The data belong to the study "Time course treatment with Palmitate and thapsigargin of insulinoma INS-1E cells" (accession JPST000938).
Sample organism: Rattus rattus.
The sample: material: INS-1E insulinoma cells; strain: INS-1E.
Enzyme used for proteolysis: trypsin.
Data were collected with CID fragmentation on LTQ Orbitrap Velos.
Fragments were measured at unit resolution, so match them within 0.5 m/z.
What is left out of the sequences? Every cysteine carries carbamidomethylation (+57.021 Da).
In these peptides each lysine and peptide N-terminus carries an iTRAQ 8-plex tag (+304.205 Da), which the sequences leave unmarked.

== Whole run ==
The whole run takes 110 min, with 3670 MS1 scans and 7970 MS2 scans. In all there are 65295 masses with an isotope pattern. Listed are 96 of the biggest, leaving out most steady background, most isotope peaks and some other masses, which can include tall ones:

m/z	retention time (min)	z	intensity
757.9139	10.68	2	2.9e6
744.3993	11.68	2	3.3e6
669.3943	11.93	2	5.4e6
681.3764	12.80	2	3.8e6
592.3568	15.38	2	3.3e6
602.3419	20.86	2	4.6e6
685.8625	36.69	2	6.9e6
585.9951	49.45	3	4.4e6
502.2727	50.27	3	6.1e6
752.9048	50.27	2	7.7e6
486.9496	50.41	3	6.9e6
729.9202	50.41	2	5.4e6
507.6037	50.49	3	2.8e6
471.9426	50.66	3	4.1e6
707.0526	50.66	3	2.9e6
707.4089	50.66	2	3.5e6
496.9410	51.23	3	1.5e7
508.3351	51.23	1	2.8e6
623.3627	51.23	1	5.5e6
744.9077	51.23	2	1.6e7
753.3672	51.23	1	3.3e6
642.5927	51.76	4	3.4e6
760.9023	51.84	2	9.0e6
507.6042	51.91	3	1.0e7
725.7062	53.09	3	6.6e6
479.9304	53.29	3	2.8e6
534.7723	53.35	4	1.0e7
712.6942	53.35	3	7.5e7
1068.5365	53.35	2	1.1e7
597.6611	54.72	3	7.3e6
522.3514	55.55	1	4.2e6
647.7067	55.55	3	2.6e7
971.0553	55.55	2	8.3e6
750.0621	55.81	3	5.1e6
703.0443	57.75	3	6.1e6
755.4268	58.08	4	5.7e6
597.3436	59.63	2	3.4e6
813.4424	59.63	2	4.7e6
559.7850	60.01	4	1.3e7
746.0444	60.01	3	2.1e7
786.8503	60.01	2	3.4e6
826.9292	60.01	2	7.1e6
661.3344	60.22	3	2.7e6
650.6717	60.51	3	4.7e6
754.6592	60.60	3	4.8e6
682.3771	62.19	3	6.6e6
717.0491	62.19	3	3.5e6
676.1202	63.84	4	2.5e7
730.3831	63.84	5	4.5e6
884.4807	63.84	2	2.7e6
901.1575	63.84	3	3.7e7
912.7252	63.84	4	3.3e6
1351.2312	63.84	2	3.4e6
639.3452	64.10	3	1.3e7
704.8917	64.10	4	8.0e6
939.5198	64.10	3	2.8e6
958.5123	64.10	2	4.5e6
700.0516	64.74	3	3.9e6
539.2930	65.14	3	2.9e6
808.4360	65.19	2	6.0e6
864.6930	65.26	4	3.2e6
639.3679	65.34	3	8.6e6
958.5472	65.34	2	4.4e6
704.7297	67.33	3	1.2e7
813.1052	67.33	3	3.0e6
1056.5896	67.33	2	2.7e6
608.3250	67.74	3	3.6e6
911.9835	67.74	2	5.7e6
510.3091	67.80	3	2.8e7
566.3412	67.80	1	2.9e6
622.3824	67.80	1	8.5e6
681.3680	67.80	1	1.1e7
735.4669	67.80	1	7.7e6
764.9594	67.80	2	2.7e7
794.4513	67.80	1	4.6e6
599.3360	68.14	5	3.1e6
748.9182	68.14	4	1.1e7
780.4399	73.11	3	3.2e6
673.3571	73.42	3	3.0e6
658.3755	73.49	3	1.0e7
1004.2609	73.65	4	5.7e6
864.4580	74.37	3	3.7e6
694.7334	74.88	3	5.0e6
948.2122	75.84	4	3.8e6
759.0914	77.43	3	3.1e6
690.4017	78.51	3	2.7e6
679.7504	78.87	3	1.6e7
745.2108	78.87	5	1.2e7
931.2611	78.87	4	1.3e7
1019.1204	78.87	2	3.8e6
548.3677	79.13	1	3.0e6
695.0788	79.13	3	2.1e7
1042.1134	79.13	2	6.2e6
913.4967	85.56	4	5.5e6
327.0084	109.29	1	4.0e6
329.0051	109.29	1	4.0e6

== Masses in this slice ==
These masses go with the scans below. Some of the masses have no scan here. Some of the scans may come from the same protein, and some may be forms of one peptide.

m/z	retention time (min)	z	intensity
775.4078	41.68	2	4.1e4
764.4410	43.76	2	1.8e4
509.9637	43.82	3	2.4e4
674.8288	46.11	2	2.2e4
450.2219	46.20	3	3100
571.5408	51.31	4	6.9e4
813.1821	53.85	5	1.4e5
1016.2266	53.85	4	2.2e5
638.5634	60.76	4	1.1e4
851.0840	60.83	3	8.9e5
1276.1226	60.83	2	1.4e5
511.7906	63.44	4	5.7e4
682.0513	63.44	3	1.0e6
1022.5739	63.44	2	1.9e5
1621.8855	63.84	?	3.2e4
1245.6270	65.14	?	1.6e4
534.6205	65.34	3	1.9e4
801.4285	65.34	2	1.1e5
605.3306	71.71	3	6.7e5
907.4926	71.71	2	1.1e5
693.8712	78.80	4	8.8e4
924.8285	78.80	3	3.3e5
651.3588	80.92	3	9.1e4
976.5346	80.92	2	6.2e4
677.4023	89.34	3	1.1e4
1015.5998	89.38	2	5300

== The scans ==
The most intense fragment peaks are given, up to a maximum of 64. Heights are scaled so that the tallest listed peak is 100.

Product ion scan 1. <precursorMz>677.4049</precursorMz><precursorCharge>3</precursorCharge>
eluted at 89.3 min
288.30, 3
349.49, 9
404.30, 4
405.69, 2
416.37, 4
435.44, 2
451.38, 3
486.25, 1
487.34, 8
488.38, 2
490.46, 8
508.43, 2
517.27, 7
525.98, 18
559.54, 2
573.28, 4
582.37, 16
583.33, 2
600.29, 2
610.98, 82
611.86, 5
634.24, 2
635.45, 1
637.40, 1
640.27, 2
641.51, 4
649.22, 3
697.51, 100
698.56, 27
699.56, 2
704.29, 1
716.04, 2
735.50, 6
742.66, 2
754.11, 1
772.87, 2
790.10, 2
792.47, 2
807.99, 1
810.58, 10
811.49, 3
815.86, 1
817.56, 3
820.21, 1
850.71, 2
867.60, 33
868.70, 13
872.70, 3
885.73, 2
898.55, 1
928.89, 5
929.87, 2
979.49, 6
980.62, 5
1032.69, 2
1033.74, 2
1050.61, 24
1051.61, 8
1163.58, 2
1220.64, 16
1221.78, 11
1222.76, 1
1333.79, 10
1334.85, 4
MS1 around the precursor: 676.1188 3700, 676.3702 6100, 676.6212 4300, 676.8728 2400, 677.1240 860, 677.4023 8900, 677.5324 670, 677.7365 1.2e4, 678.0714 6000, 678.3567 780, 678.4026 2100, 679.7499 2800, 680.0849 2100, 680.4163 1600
Ranked matches:
1) VLFADEALGLPLAQLR (99%)
From: Protein phosphatase 1, regulatory subunit 3F (Ppp1r3f, A0A8I6AHW4, Rattus norvegicus)
Fragment assignments: y6+ = 697.51, b9++ = 610.98, y8+ = 867.60, y6+ iso1 = 698.56, b7+ = 1050.61, b7++ = 525.98, b9+ = 1220.64, b8++ or y5-H2O+ = 582.37, y8+ iso1 = 868.70, b9+ iso1 = 1221.78, b10+ = 1333.79, y7+ = 810.58, y6++ = 349.49, b6++ = 490.46, y4+ = 487.34, b4+ = 735.50, b6+ = 979.49, y3+ = 416.37, b1+ = 404.30, b8-H2O++ = 573.28, b10+ iso1 = 1334.85, y7+ iso1 = 811.49, y2+ = 288.30, b7-H2O+ = 1032.69, b11++ = 716.04, y7-H2O+ = 792.47, y4+ iso1 = 488.38

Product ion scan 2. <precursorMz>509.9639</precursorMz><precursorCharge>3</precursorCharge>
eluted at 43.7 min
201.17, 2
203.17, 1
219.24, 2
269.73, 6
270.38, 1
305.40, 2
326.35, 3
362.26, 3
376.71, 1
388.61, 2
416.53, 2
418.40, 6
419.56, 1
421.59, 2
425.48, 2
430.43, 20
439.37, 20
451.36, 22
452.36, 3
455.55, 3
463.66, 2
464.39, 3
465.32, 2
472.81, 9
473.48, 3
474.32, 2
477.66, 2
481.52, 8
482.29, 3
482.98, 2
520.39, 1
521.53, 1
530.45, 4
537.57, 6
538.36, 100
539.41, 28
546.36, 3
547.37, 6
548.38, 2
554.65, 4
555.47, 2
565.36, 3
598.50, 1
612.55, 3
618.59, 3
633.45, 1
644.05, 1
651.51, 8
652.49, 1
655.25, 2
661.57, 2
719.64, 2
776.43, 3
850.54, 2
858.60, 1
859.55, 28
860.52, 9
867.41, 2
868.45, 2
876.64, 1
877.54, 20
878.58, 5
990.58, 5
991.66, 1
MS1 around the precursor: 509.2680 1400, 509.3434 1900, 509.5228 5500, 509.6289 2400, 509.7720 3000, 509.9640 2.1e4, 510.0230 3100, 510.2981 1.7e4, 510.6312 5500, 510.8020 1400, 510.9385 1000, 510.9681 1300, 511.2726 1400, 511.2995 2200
Ranked matches:
1) LENDTISK (99%)
From: Coiled-coil domain containing 6 (Ccdc6, D4AEK9, Rattus norvegicus)
Fragment assignments: y2+ = 538.36, b5-H2O+ = 859.55, y1+ = 451.36, b5++ = 439.37, b5-H2O++ = 430.43, b5+ = 877.54, b5-H2O+ iso1 = 860.52, y3+ = 651.51, b1+ = 418.40, y2++ = 269.73, b2+ = 547.37, b5+ iso1 = 878.58, b6+ = 990.58, b4+ = 776.43, y1+ iso1 = 452.36, y3++ = 326.35, b2+ iso1 = 548.38, y5+ = 867.41, y5+ iso1 = 868.45, b6+ iso1 = 991.66, b1+ iso1 = 419.56, y3+ iso1 = 652.49

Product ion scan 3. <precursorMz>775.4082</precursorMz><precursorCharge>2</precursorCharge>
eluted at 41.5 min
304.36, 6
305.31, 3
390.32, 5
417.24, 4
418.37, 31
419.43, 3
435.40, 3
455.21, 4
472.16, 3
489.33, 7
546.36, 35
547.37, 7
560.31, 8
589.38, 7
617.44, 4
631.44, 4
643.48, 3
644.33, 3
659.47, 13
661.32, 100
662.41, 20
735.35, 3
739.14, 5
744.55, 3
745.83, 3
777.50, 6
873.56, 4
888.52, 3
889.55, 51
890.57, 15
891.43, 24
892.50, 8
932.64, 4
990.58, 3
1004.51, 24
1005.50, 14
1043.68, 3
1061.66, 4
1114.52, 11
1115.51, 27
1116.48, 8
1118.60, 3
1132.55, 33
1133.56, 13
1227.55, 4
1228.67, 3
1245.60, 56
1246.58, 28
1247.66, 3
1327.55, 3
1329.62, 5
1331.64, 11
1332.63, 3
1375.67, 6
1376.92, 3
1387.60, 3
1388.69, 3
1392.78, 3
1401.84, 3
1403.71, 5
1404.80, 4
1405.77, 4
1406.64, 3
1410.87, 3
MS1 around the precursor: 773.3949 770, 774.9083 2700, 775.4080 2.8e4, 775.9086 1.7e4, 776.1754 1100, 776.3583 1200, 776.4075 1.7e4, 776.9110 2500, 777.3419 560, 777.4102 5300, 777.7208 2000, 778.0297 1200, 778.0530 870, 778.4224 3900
Ranked matches: not identified

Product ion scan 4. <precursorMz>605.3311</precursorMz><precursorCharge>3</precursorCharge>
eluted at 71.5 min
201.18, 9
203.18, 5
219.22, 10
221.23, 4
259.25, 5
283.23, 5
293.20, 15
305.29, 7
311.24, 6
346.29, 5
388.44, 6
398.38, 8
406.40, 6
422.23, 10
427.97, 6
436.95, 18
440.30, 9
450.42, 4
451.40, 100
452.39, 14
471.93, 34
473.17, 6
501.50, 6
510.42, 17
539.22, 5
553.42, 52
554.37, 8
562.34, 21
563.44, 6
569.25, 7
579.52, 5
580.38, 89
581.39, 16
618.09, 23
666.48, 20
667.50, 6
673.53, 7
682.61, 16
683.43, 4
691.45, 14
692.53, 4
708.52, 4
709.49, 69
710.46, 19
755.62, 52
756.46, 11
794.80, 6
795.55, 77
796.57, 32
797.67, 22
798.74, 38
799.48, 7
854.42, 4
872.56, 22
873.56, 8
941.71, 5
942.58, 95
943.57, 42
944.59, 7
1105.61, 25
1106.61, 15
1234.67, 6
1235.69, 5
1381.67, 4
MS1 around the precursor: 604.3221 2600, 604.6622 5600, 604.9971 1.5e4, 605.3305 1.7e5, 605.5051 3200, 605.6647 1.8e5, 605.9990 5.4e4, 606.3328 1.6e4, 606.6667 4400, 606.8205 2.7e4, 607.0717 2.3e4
Ranked matches:
1) TFLEFYEEK (99%)
From: mRNA cap guanine-N(7) methyltransferase (Rnmt, Q5U2U7, Rattus norvegicus)
Fragment assignments: y1+ = 451.40, b5+ = 942.58, y2+ = 580.38, b4+ = 795.55, y3+ = 709.49, b2+ or b6++ = 553.42, b5+ iso1 = 943.57, b5++ = 471.93, b4+ iso1 = 796.57, b6+ = 1105.61, b7++ = 618.09, y4+ = 872.56, y2-H2O+ = 562.34, b3+ = 666.48, y3+ iso1 = 710.46, y4++ = 436.95, y5++ = 510.42, b8++ = 682.61, y2+ iso1 = 581.39, b6+ iso1 = 1106.61, y1+ iso1 = 452.39, y3-H2O+ = 691.45, b4++ = 398.38, y4+ iso1 = 873.56, b8-H2O++ = 673.53, b3+ iso1 = 667.50, b1+ = 406.40, b7+ = 1234.67, y4-H2O++ = 427.97, y5-H2O++ = 501.50, b7+ iso1 = 1235.69

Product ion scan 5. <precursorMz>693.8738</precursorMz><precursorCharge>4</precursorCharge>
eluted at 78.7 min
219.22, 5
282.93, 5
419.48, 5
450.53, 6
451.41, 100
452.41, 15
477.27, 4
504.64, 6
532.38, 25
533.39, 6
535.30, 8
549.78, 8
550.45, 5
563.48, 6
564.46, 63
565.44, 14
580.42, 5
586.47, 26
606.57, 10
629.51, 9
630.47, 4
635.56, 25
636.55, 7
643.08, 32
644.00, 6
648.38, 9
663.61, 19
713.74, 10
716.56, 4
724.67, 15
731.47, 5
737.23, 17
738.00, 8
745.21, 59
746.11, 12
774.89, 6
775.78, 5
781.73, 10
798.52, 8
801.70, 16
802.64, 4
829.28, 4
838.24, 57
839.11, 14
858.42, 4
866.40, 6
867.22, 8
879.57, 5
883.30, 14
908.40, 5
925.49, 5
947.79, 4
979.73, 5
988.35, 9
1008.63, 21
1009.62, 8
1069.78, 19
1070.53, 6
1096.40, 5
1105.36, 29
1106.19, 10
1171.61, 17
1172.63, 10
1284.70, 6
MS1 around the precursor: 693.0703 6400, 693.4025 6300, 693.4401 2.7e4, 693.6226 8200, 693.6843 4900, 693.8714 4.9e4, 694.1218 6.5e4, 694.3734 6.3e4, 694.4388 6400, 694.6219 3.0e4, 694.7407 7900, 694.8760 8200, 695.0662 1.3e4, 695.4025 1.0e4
Ranked matches:
1) NLPSYEYLYNLGDQYALK (99%)
From: Dolichyl-diphosphooligosaccharide--protein glycosyltransferase subunit 1 (Rpn1, P07153, Rattus norvegicus)
Fragment assignments: y1+ = 451.41, y2+ = 564.46, y10++ = 745.21, b11++ = 838.24, b8++ = 643.08, b16++ = 1105.36, b7++ = 586.47, y3+ = 635.56, b2+ = 532.38, b6+ = 1008.63, b15++ = 1069.78, y9++ = 663.61, b7+ = 1171.61, y11++ = 801.70, b9++ = 724.67, y1+ iso1 = 452.41, y12++ = 883.30, y2+ iso1 = 565.44, b7+ iso1 = 1172.63, b10++ = 781.73, y8++ = 606.57, b14++ = 988.35, b3+ = 629.51, b6+ iso1 = 1009.62, y7++ = 549.78, y4+ = 798.52, y3+ iso1 = 636.55, b2+ iso1 = 533.39, b8+ = 1284.70, b5+ = 879.57, y2++ = 282.93, b3+ iso1 = 630.47, b4+ = 716.56, y13++ = 947.79

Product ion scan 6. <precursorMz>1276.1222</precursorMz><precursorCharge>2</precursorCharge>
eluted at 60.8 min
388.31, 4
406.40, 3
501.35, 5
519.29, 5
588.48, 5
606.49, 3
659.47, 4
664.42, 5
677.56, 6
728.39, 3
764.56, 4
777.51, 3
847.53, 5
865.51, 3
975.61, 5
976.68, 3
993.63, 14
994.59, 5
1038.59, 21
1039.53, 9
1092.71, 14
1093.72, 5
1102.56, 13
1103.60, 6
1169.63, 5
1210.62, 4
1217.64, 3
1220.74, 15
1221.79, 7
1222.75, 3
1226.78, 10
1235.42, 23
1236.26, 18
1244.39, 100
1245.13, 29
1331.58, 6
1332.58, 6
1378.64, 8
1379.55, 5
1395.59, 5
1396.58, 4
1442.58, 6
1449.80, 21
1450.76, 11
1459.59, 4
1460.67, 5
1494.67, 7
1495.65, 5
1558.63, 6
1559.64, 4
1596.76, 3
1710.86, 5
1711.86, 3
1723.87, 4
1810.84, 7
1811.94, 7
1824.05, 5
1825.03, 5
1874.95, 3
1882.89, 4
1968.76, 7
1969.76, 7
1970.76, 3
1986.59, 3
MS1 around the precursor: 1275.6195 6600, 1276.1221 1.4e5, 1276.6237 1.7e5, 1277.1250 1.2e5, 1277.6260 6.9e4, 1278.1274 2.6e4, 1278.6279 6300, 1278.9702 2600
Ranked matches:
1) TISASTQVQGGDFNLYENM(ox)R (99%)
From: Dihydropyrimidinase-related protein 5 (Dpysl5, Q9JHU0, Rattus norvegicus)
Fragment assignments: b12+ = 1449.80, b9+ = 1220.74, b7+ = 993.63, b8+ = 1092.71, y8+ = 1102.56, b12+ iso1 = 1450.76, b9+ iso1 = 1221.79, y11+ = 1331.58, y8+ iso1 = 1103.60, y11+ iso1 = 1332.58, b4+ = 677.56, y13+ = 1558.63, y12-NH3+ = 1442.58, b15+ = 1824.05, b2-H2O+ = 501.35, b14+ = 1710.86, b7-H2O+ = 975.61, b3-H2O+ = 588.48, b2+ = 519.29, b15+ iso1 = 1825.03, b6-H2O+ = 847.53, b7+ iso1 = 994.59, b8+ iso1 = 1093.72, y12+ = 1459.59, y13+ iso1 = 1559.64, b4-H2O+ = 659.47, b5+ = 764.56, b13+ = 1596.76, y16+ = 1874.95, b1+ = 406.40, y9+ = 1217.64, b14+ iso1 = 1711.86, b3+ = 606.49, y5+ = 728.39, b6+ = 865.51

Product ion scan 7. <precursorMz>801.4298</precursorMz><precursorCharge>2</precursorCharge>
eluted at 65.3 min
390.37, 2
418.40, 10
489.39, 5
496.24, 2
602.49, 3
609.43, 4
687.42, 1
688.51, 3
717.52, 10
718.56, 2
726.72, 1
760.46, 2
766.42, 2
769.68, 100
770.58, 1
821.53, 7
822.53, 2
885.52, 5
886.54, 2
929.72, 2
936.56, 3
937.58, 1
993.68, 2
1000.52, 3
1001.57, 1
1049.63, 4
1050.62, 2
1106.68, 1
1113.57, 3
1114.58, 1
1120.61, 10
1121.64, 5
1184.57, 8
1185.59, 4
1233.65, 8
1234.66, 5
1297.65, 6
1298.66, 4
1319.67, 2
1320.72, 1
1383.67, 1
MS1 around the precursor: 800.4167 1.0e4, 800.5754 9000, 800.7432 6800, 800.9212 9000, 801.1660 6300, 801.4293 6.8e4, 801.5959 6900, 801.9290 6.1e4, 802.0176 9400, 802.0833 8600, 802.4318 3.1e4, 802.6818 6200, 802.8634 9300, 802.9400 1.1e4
Ranked matches:
1) LALDM(ox)EISAYR (99%)
From: Lamin-B1 (Lmnb1, P70615, Rattus norvegicus)
Fragment assignments: b1+ = 418.40, b4+ = 717.52, y10+ = 1184.57, y7+ = 885.52, b2+ = 489.39, y10+ iso1 = 1185.59, y5+ = 609.43, b3+ = 602.49, y9+ = 1113.57, y8+ = 1000.52, y7+ iso1 = 886.54, b4+ iso1 = 718.56, a1+ = 390.37, y9+ iso1 = 1114.58, y8+ iso1 = 1001.57, b7+ = 1106.68

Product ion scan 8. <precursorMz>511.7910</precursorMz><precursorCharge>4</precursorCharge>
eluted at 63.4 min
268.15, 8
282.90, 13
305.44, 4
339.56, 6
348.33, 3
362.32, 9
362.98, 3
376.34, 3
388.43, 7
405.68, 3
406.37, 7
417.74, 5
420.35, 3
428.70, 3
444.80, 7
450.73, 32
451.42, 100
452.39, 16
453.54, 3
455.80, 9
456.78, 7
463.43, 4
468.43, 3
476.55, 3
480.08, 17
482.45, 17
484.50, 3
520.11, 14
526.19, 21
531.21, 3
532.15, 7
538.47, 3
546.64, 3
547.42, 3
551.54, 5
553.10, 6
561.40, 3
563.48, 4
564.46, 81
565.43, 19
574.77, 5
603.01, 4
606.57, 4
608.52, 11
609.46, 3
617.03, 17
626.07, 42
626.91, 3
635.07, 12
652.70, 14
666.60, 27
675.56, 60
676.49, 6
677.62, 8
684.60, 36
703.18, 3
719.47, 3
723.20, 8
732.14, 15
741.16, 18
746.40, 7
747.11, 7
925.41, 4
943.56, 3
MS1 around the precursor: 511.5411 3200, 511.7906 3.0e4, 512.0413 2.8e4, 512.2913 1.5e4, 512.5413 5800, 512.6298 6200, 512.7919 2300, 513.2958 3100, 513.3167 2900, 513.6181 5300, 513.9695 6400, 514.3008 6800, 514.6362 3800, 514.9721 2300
Ranked matches:
1) TM(ox)STSDPVEVLIK (99%)
From: Protein LYRIC (Mtdh, Q9Z1W6, Rattus norvegicus)
Fragment assignments: y1+ = 451.42, y2+ = 564.46, b10-H2O++ = 675.56, b9-H2O++ = 626.07, b10++ = 684.60, y2+ iso1 = 565.43, b11++ = 741.16, y1+ iso1 = 452.39, b11-H2O++ = 732.14, y9++ = 652.70, y2++ = 282.90, b9++ = 635.07, y3+ = 677.62, b1+ = 406.37, y7++ = 551.54, b6+ = 943.56, y10++ = 703.18

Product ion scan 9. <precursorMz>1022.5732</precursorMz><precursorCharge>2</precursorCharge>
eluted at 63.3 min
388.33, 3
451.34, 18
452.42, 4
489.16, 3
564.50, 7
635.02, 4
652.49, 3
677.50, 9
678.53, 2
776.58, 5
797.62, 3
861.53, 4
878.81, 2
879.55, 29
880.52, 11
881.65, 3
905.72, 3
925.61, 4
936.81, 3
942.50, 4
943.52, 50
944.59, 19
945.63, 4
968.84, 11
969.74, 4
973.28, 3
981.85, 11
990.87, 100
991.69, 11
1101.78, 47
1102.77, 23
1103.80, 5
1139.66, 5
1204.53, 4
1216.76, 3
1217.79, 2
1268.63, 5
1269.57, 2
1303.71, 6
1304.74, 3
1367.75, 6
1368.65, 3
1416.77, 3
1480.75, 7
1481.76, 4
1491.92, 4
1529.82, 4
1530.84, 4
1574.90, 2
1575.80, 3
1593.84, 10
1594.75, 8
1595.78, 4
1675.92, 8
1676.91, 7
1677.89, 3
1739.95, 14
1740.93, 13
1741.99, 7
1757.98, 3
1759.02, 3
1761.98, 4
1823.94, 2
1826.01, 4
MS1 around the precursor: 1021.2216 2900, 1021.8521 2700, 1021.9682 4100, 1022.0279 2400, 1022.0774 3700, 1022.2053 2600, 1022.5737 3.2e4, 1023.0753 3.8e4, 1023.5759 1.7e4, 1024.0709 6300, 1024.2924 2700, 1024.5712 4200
Same neutral mass as scan 8, at another charge and at about the same time. Recurring here: that scan's b6+, y1+, y2+, y3+ and y9++.
Ranked matches:
1) TM(ox)STSDPVEVLIK (99%)
From: Protein LYRIC (Mtdh, Q9Z1W6, Rattus norvegicus)
Fragment assignments: b6+ = 943.52, y7+ = 1101.78, y7+ iso1 = 1102.77, b6+ iso1 = 944.59, y1+ = 451.34, b12+ = 1593.84, y3+ = 677.50, b12+ iso1 = 1594.75, y2+ = 564.50, b11+ = 1480.75, b10+ = 1367.75, b9+ = 1268.63, b8+ = 1139.66, y4+ = 776.58, b6-H2O+ = 925.61, y1+ iso1 = 452.42, y11+ = 1491.92, b11+ iso1 = 1481.76, y9++ = 652.49, b10+ iso1 = 1368.65, b12-H2O+ = 1575.80, y5+ = 905.72, y8+ = 1216.76, b9+ iso1 = 1269.57, y3+ iso1 = 678.53, y8+ iso1 = 1217.79

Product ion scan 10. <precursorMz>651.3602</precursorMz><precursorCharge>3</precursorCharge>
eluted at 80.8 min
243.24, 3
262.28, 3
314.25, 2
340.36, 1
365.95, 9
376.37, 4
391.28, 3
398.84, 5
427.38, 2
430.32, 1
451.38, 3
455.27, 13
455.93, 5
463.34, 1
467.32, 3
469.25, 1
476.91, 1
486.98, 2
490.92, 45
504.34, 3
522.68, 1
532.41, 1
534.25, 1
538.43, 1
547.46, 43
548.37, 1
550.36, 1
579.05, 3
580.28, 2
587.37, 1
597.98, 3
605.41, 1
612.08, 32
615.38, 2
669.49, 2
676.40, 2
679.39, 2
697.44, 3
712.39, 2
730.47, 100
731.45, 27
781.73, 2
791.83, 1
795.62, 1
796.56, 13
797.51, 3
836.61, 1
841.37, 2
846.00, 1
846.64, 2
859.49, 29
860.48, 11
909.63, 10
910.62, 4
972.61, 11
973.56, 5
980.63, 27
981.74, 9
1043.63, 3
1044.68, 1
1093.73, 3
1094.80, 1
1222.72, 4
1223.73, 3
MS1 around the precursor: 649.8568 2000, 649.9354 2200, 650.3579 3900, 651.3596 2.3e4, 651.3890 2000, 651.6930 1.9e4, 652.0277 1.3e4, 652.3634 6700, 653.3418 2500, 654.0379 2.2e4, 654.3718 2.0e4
Ranked matches:
1) ASSFVLALEPELESR (99%)
From: Dolichyl-diphosphooligosaccharide--protein glycosyltransferase subunit 1 (Rpn1, P07153, Rattus norvegicus)
Fragment assignments: y6+ = 730.47, b7++ = 490.92, b8++ = 547.46, b9++ = 612.08, y7+ = 859.49, y6+ iso1 = 731.45, b7+ = 980.63, b5+ = 796.56, b6++ = 455.27, y8+ = 972.61, y7+ iso1 = 860.48, b6+ = 909.63, b7+ iso1 = 981.74, y6++ = 365.95, y8+ iso1 = 973.56, b5++ = 398.84, b9+ = 1222.72, b1+ = 376.37, b6+ iso1 = 910.62, y9+ = 1043.63, b9+ iso1 = 1223.73, b4+ = 697.44, b8+ = 1093.73, y10++ = 579.05, b5+ iso1 = 797.51, y2+ = 262.28, y4+ = 504.34, y3+ = 391.28, a4+ = 669.49, y5-H2O+ = 615.38, b8+ iso1 = 1094.80, y9+ iso1 = 1044.68

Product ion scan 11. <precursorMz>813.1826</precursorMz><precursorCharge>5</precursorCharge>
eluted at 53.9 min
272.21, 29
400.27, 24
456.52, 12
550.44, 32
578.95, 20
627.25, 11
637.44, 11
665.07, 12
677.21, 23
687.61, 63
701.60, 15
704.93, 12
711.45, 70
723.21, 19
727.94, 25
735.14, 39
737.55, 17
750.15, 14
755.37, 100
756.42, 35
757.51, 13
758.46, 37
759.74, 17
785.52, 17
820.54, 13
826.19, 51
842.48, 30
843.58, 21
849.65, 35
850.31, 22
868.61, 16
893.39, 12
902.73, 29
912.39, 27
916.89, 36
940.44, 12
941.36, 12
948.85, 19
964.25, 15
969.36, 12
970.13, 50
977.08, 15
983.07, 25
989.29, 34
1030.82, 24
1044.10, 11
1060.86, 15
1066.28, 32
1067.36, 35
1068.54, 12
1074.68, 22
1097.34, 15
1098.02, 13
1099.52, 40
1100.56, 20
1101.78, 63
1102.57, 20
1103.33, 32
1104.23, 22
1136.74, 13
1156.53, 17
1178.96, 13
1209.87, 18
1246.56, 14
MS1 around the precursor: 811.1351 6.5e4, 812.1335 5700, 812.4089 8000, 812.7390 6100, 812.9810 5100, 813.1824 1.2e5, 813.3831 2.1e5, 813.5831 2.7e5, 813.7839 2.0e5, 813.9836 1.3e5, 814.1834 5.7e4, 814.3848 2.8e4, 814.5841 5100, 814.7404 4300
Ranked matches:
1) GHAELVCLSGPHPVTEAAASEGAGTDSGPCSPEEQPR (90%)
From: Esterase OVCA2 (Ovca2, A6HGP6, Rattus norvegicus)
Fragment assignments: y6+ = 755.37, b18+++ = 711.45, b19++ = 1101.78, y9+ = 1099.52, b19+++ = 735.14, b23+++ = 849.65, y6+ iso1 = 756.42, y9++ = 550.44, b18++ = 1066.28, b31+++ = 1103.33, y7+ = 842.48, y2+ = 272.21, y27+++ = 912.39, y3+ = 400.27, b17++ = 1030.82, y7+ iso1 = 843.58, y9+ iso1 = 1100.56, y10++ = 578.95, b21++ = 1209.87, y10+ = 1156.53, b6++ = 456.52, b10++ = 665.07

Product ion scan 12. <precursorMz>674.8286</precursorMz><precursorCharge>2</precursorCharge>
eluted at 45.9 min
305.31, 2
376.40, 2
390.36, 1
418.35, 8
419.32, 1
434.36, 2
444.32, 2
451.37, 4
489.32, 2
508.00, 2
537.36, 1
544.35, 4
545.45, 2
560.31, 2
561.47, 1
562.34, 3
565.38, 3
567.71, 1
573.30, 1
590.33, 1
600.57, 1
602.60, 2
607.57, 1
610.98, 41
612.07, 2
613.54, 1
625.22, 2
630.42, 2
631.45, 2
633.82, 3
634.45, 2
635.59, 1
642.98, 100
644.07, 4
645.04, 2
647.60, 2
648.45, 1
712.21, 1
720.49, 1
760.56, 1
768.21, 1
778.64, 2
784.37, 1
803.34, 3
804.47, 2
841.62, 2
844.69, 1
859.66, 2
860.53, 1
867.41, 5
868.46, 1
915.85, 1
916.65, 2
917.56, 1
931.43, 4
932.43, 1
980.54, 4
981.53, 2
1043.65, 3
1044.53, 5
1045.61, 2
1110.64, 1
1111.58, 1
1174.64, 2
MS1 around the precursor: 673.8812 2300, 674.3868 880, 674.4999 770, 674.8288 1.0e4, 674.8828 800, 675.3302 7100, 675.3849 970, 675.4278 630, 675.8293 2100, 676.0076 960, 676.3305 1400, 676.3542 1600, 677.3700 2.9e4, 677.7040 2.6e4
Ranked matches:
1) LFM(ox)EM(ox)ADR (90%)
From: Alpha-N-acetylgalactosaminidase (Naga, Q66H12, Rattus norvegicus)
Fragment assignments: b1+ = 418.35, y7+ = 931.43, b2+ = 565.38, y7+ iso1 = 932.43, b1+ iso1 = 419.32

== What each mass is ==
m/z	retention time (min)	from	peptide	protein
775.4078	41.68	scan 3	unassigned	-
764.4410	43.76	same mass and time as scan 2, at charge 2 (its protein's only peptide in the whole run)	LENDTISK	Ccdc6 (rests on one peptide)
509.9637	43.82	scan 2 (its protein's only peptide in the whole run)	LENDTISK	Ccdc6 (rests on one peptide)
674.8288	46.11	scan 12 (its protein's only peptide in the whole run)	LFM(ox)EM(ox)ADR	Naga (rests on one peptide)
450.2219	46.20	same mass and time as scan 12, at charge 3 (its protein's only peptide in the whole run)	LFM(ox)EM(ox)ADR	Naga (rests on one peptide)
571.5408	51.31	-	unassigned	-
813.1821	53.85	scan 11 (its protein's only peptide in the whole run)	GHAELVCLSGPHPVTEAAASEGAGTDSGPCSPEEQPR	Ovca2 (rests on one peptide)
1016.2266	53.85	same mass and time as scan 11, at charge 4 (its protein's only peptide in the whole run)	GHAELVCLSGPHPVTEAAASEGAGTDSGPCSPEEQPR	Ovca2 (rests on one peptide)
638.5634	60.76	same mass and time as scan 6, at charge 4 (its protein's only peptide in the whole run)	TISASTQVQGGDFNLYENM(ox)R	Dpysl5 (rests on one peptide)
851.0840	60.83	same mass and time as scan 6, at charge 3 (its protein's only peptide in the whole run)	TISASTQVQGGDFNLYENM(ox)R	Dpysl5 (rests on one peptide)
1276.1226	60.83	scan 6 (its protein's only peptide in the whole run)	TISASTQVQGGDFNLYENM(ox)R	Dpysl5 (rests on one peptide)
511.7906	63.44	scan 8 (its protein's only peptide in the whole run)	TM(ox)STSDPVEVLIK	Mtdh (rests on one peptide)
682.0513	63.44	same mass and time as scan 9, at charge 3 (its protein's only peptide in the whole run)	TM(ox)STSDPVEVLIK	Mtdh (rests on one peptide)
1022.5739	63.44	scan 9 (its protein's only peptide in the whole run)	TM(ox)STSDPVEVLIK	Mtdh (rests on one peptide)
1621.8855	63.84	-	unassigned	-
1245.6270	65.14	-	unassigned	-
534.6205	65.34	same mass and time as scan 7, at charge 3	LALDM(ox)EISAYR	Lmnb1
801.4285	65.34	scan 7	LALDM(ox)EISAYR	Lmnb1
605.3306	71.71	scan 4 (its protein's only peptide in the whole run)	TFLEFYEEK	Rnmt (rests on one peptide)
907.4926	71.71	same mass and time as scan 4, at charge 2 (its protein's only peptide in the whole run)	TFLEFYEEK	Rnmt (rests on one peptide)
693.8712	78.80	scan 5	NLPSYEYLYNLGDQYALK	Rpn1
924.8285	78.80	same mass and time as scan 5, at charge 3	NLPSYEYLYNLGDQYALK	Rpn1
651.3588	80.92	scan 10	ASSFVLALEPELESR	Rpn1
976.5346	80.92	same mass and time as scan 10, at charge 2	ASSFVLALEPELESR	Rpn1
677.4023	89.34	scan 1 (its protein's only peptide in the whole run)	VLFADEALGLPLAQLR	Ppp1r3f (rests on one peptide)
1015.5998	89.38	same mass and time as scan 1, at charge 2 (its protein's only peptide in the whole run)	VLFADEALGLPLAQLR	Ppp1r3f (rests on one peptide)

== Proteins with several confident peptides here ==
- Scans 5 and 10: 2 peptides of Dolichyl-diphosphooligosaccharide--protein glycosyltransferase subunit 1 (Rpn1, P07153, Rattus norvegicus). These scans cover residues 64-78 and 333-350 of its 605 residues.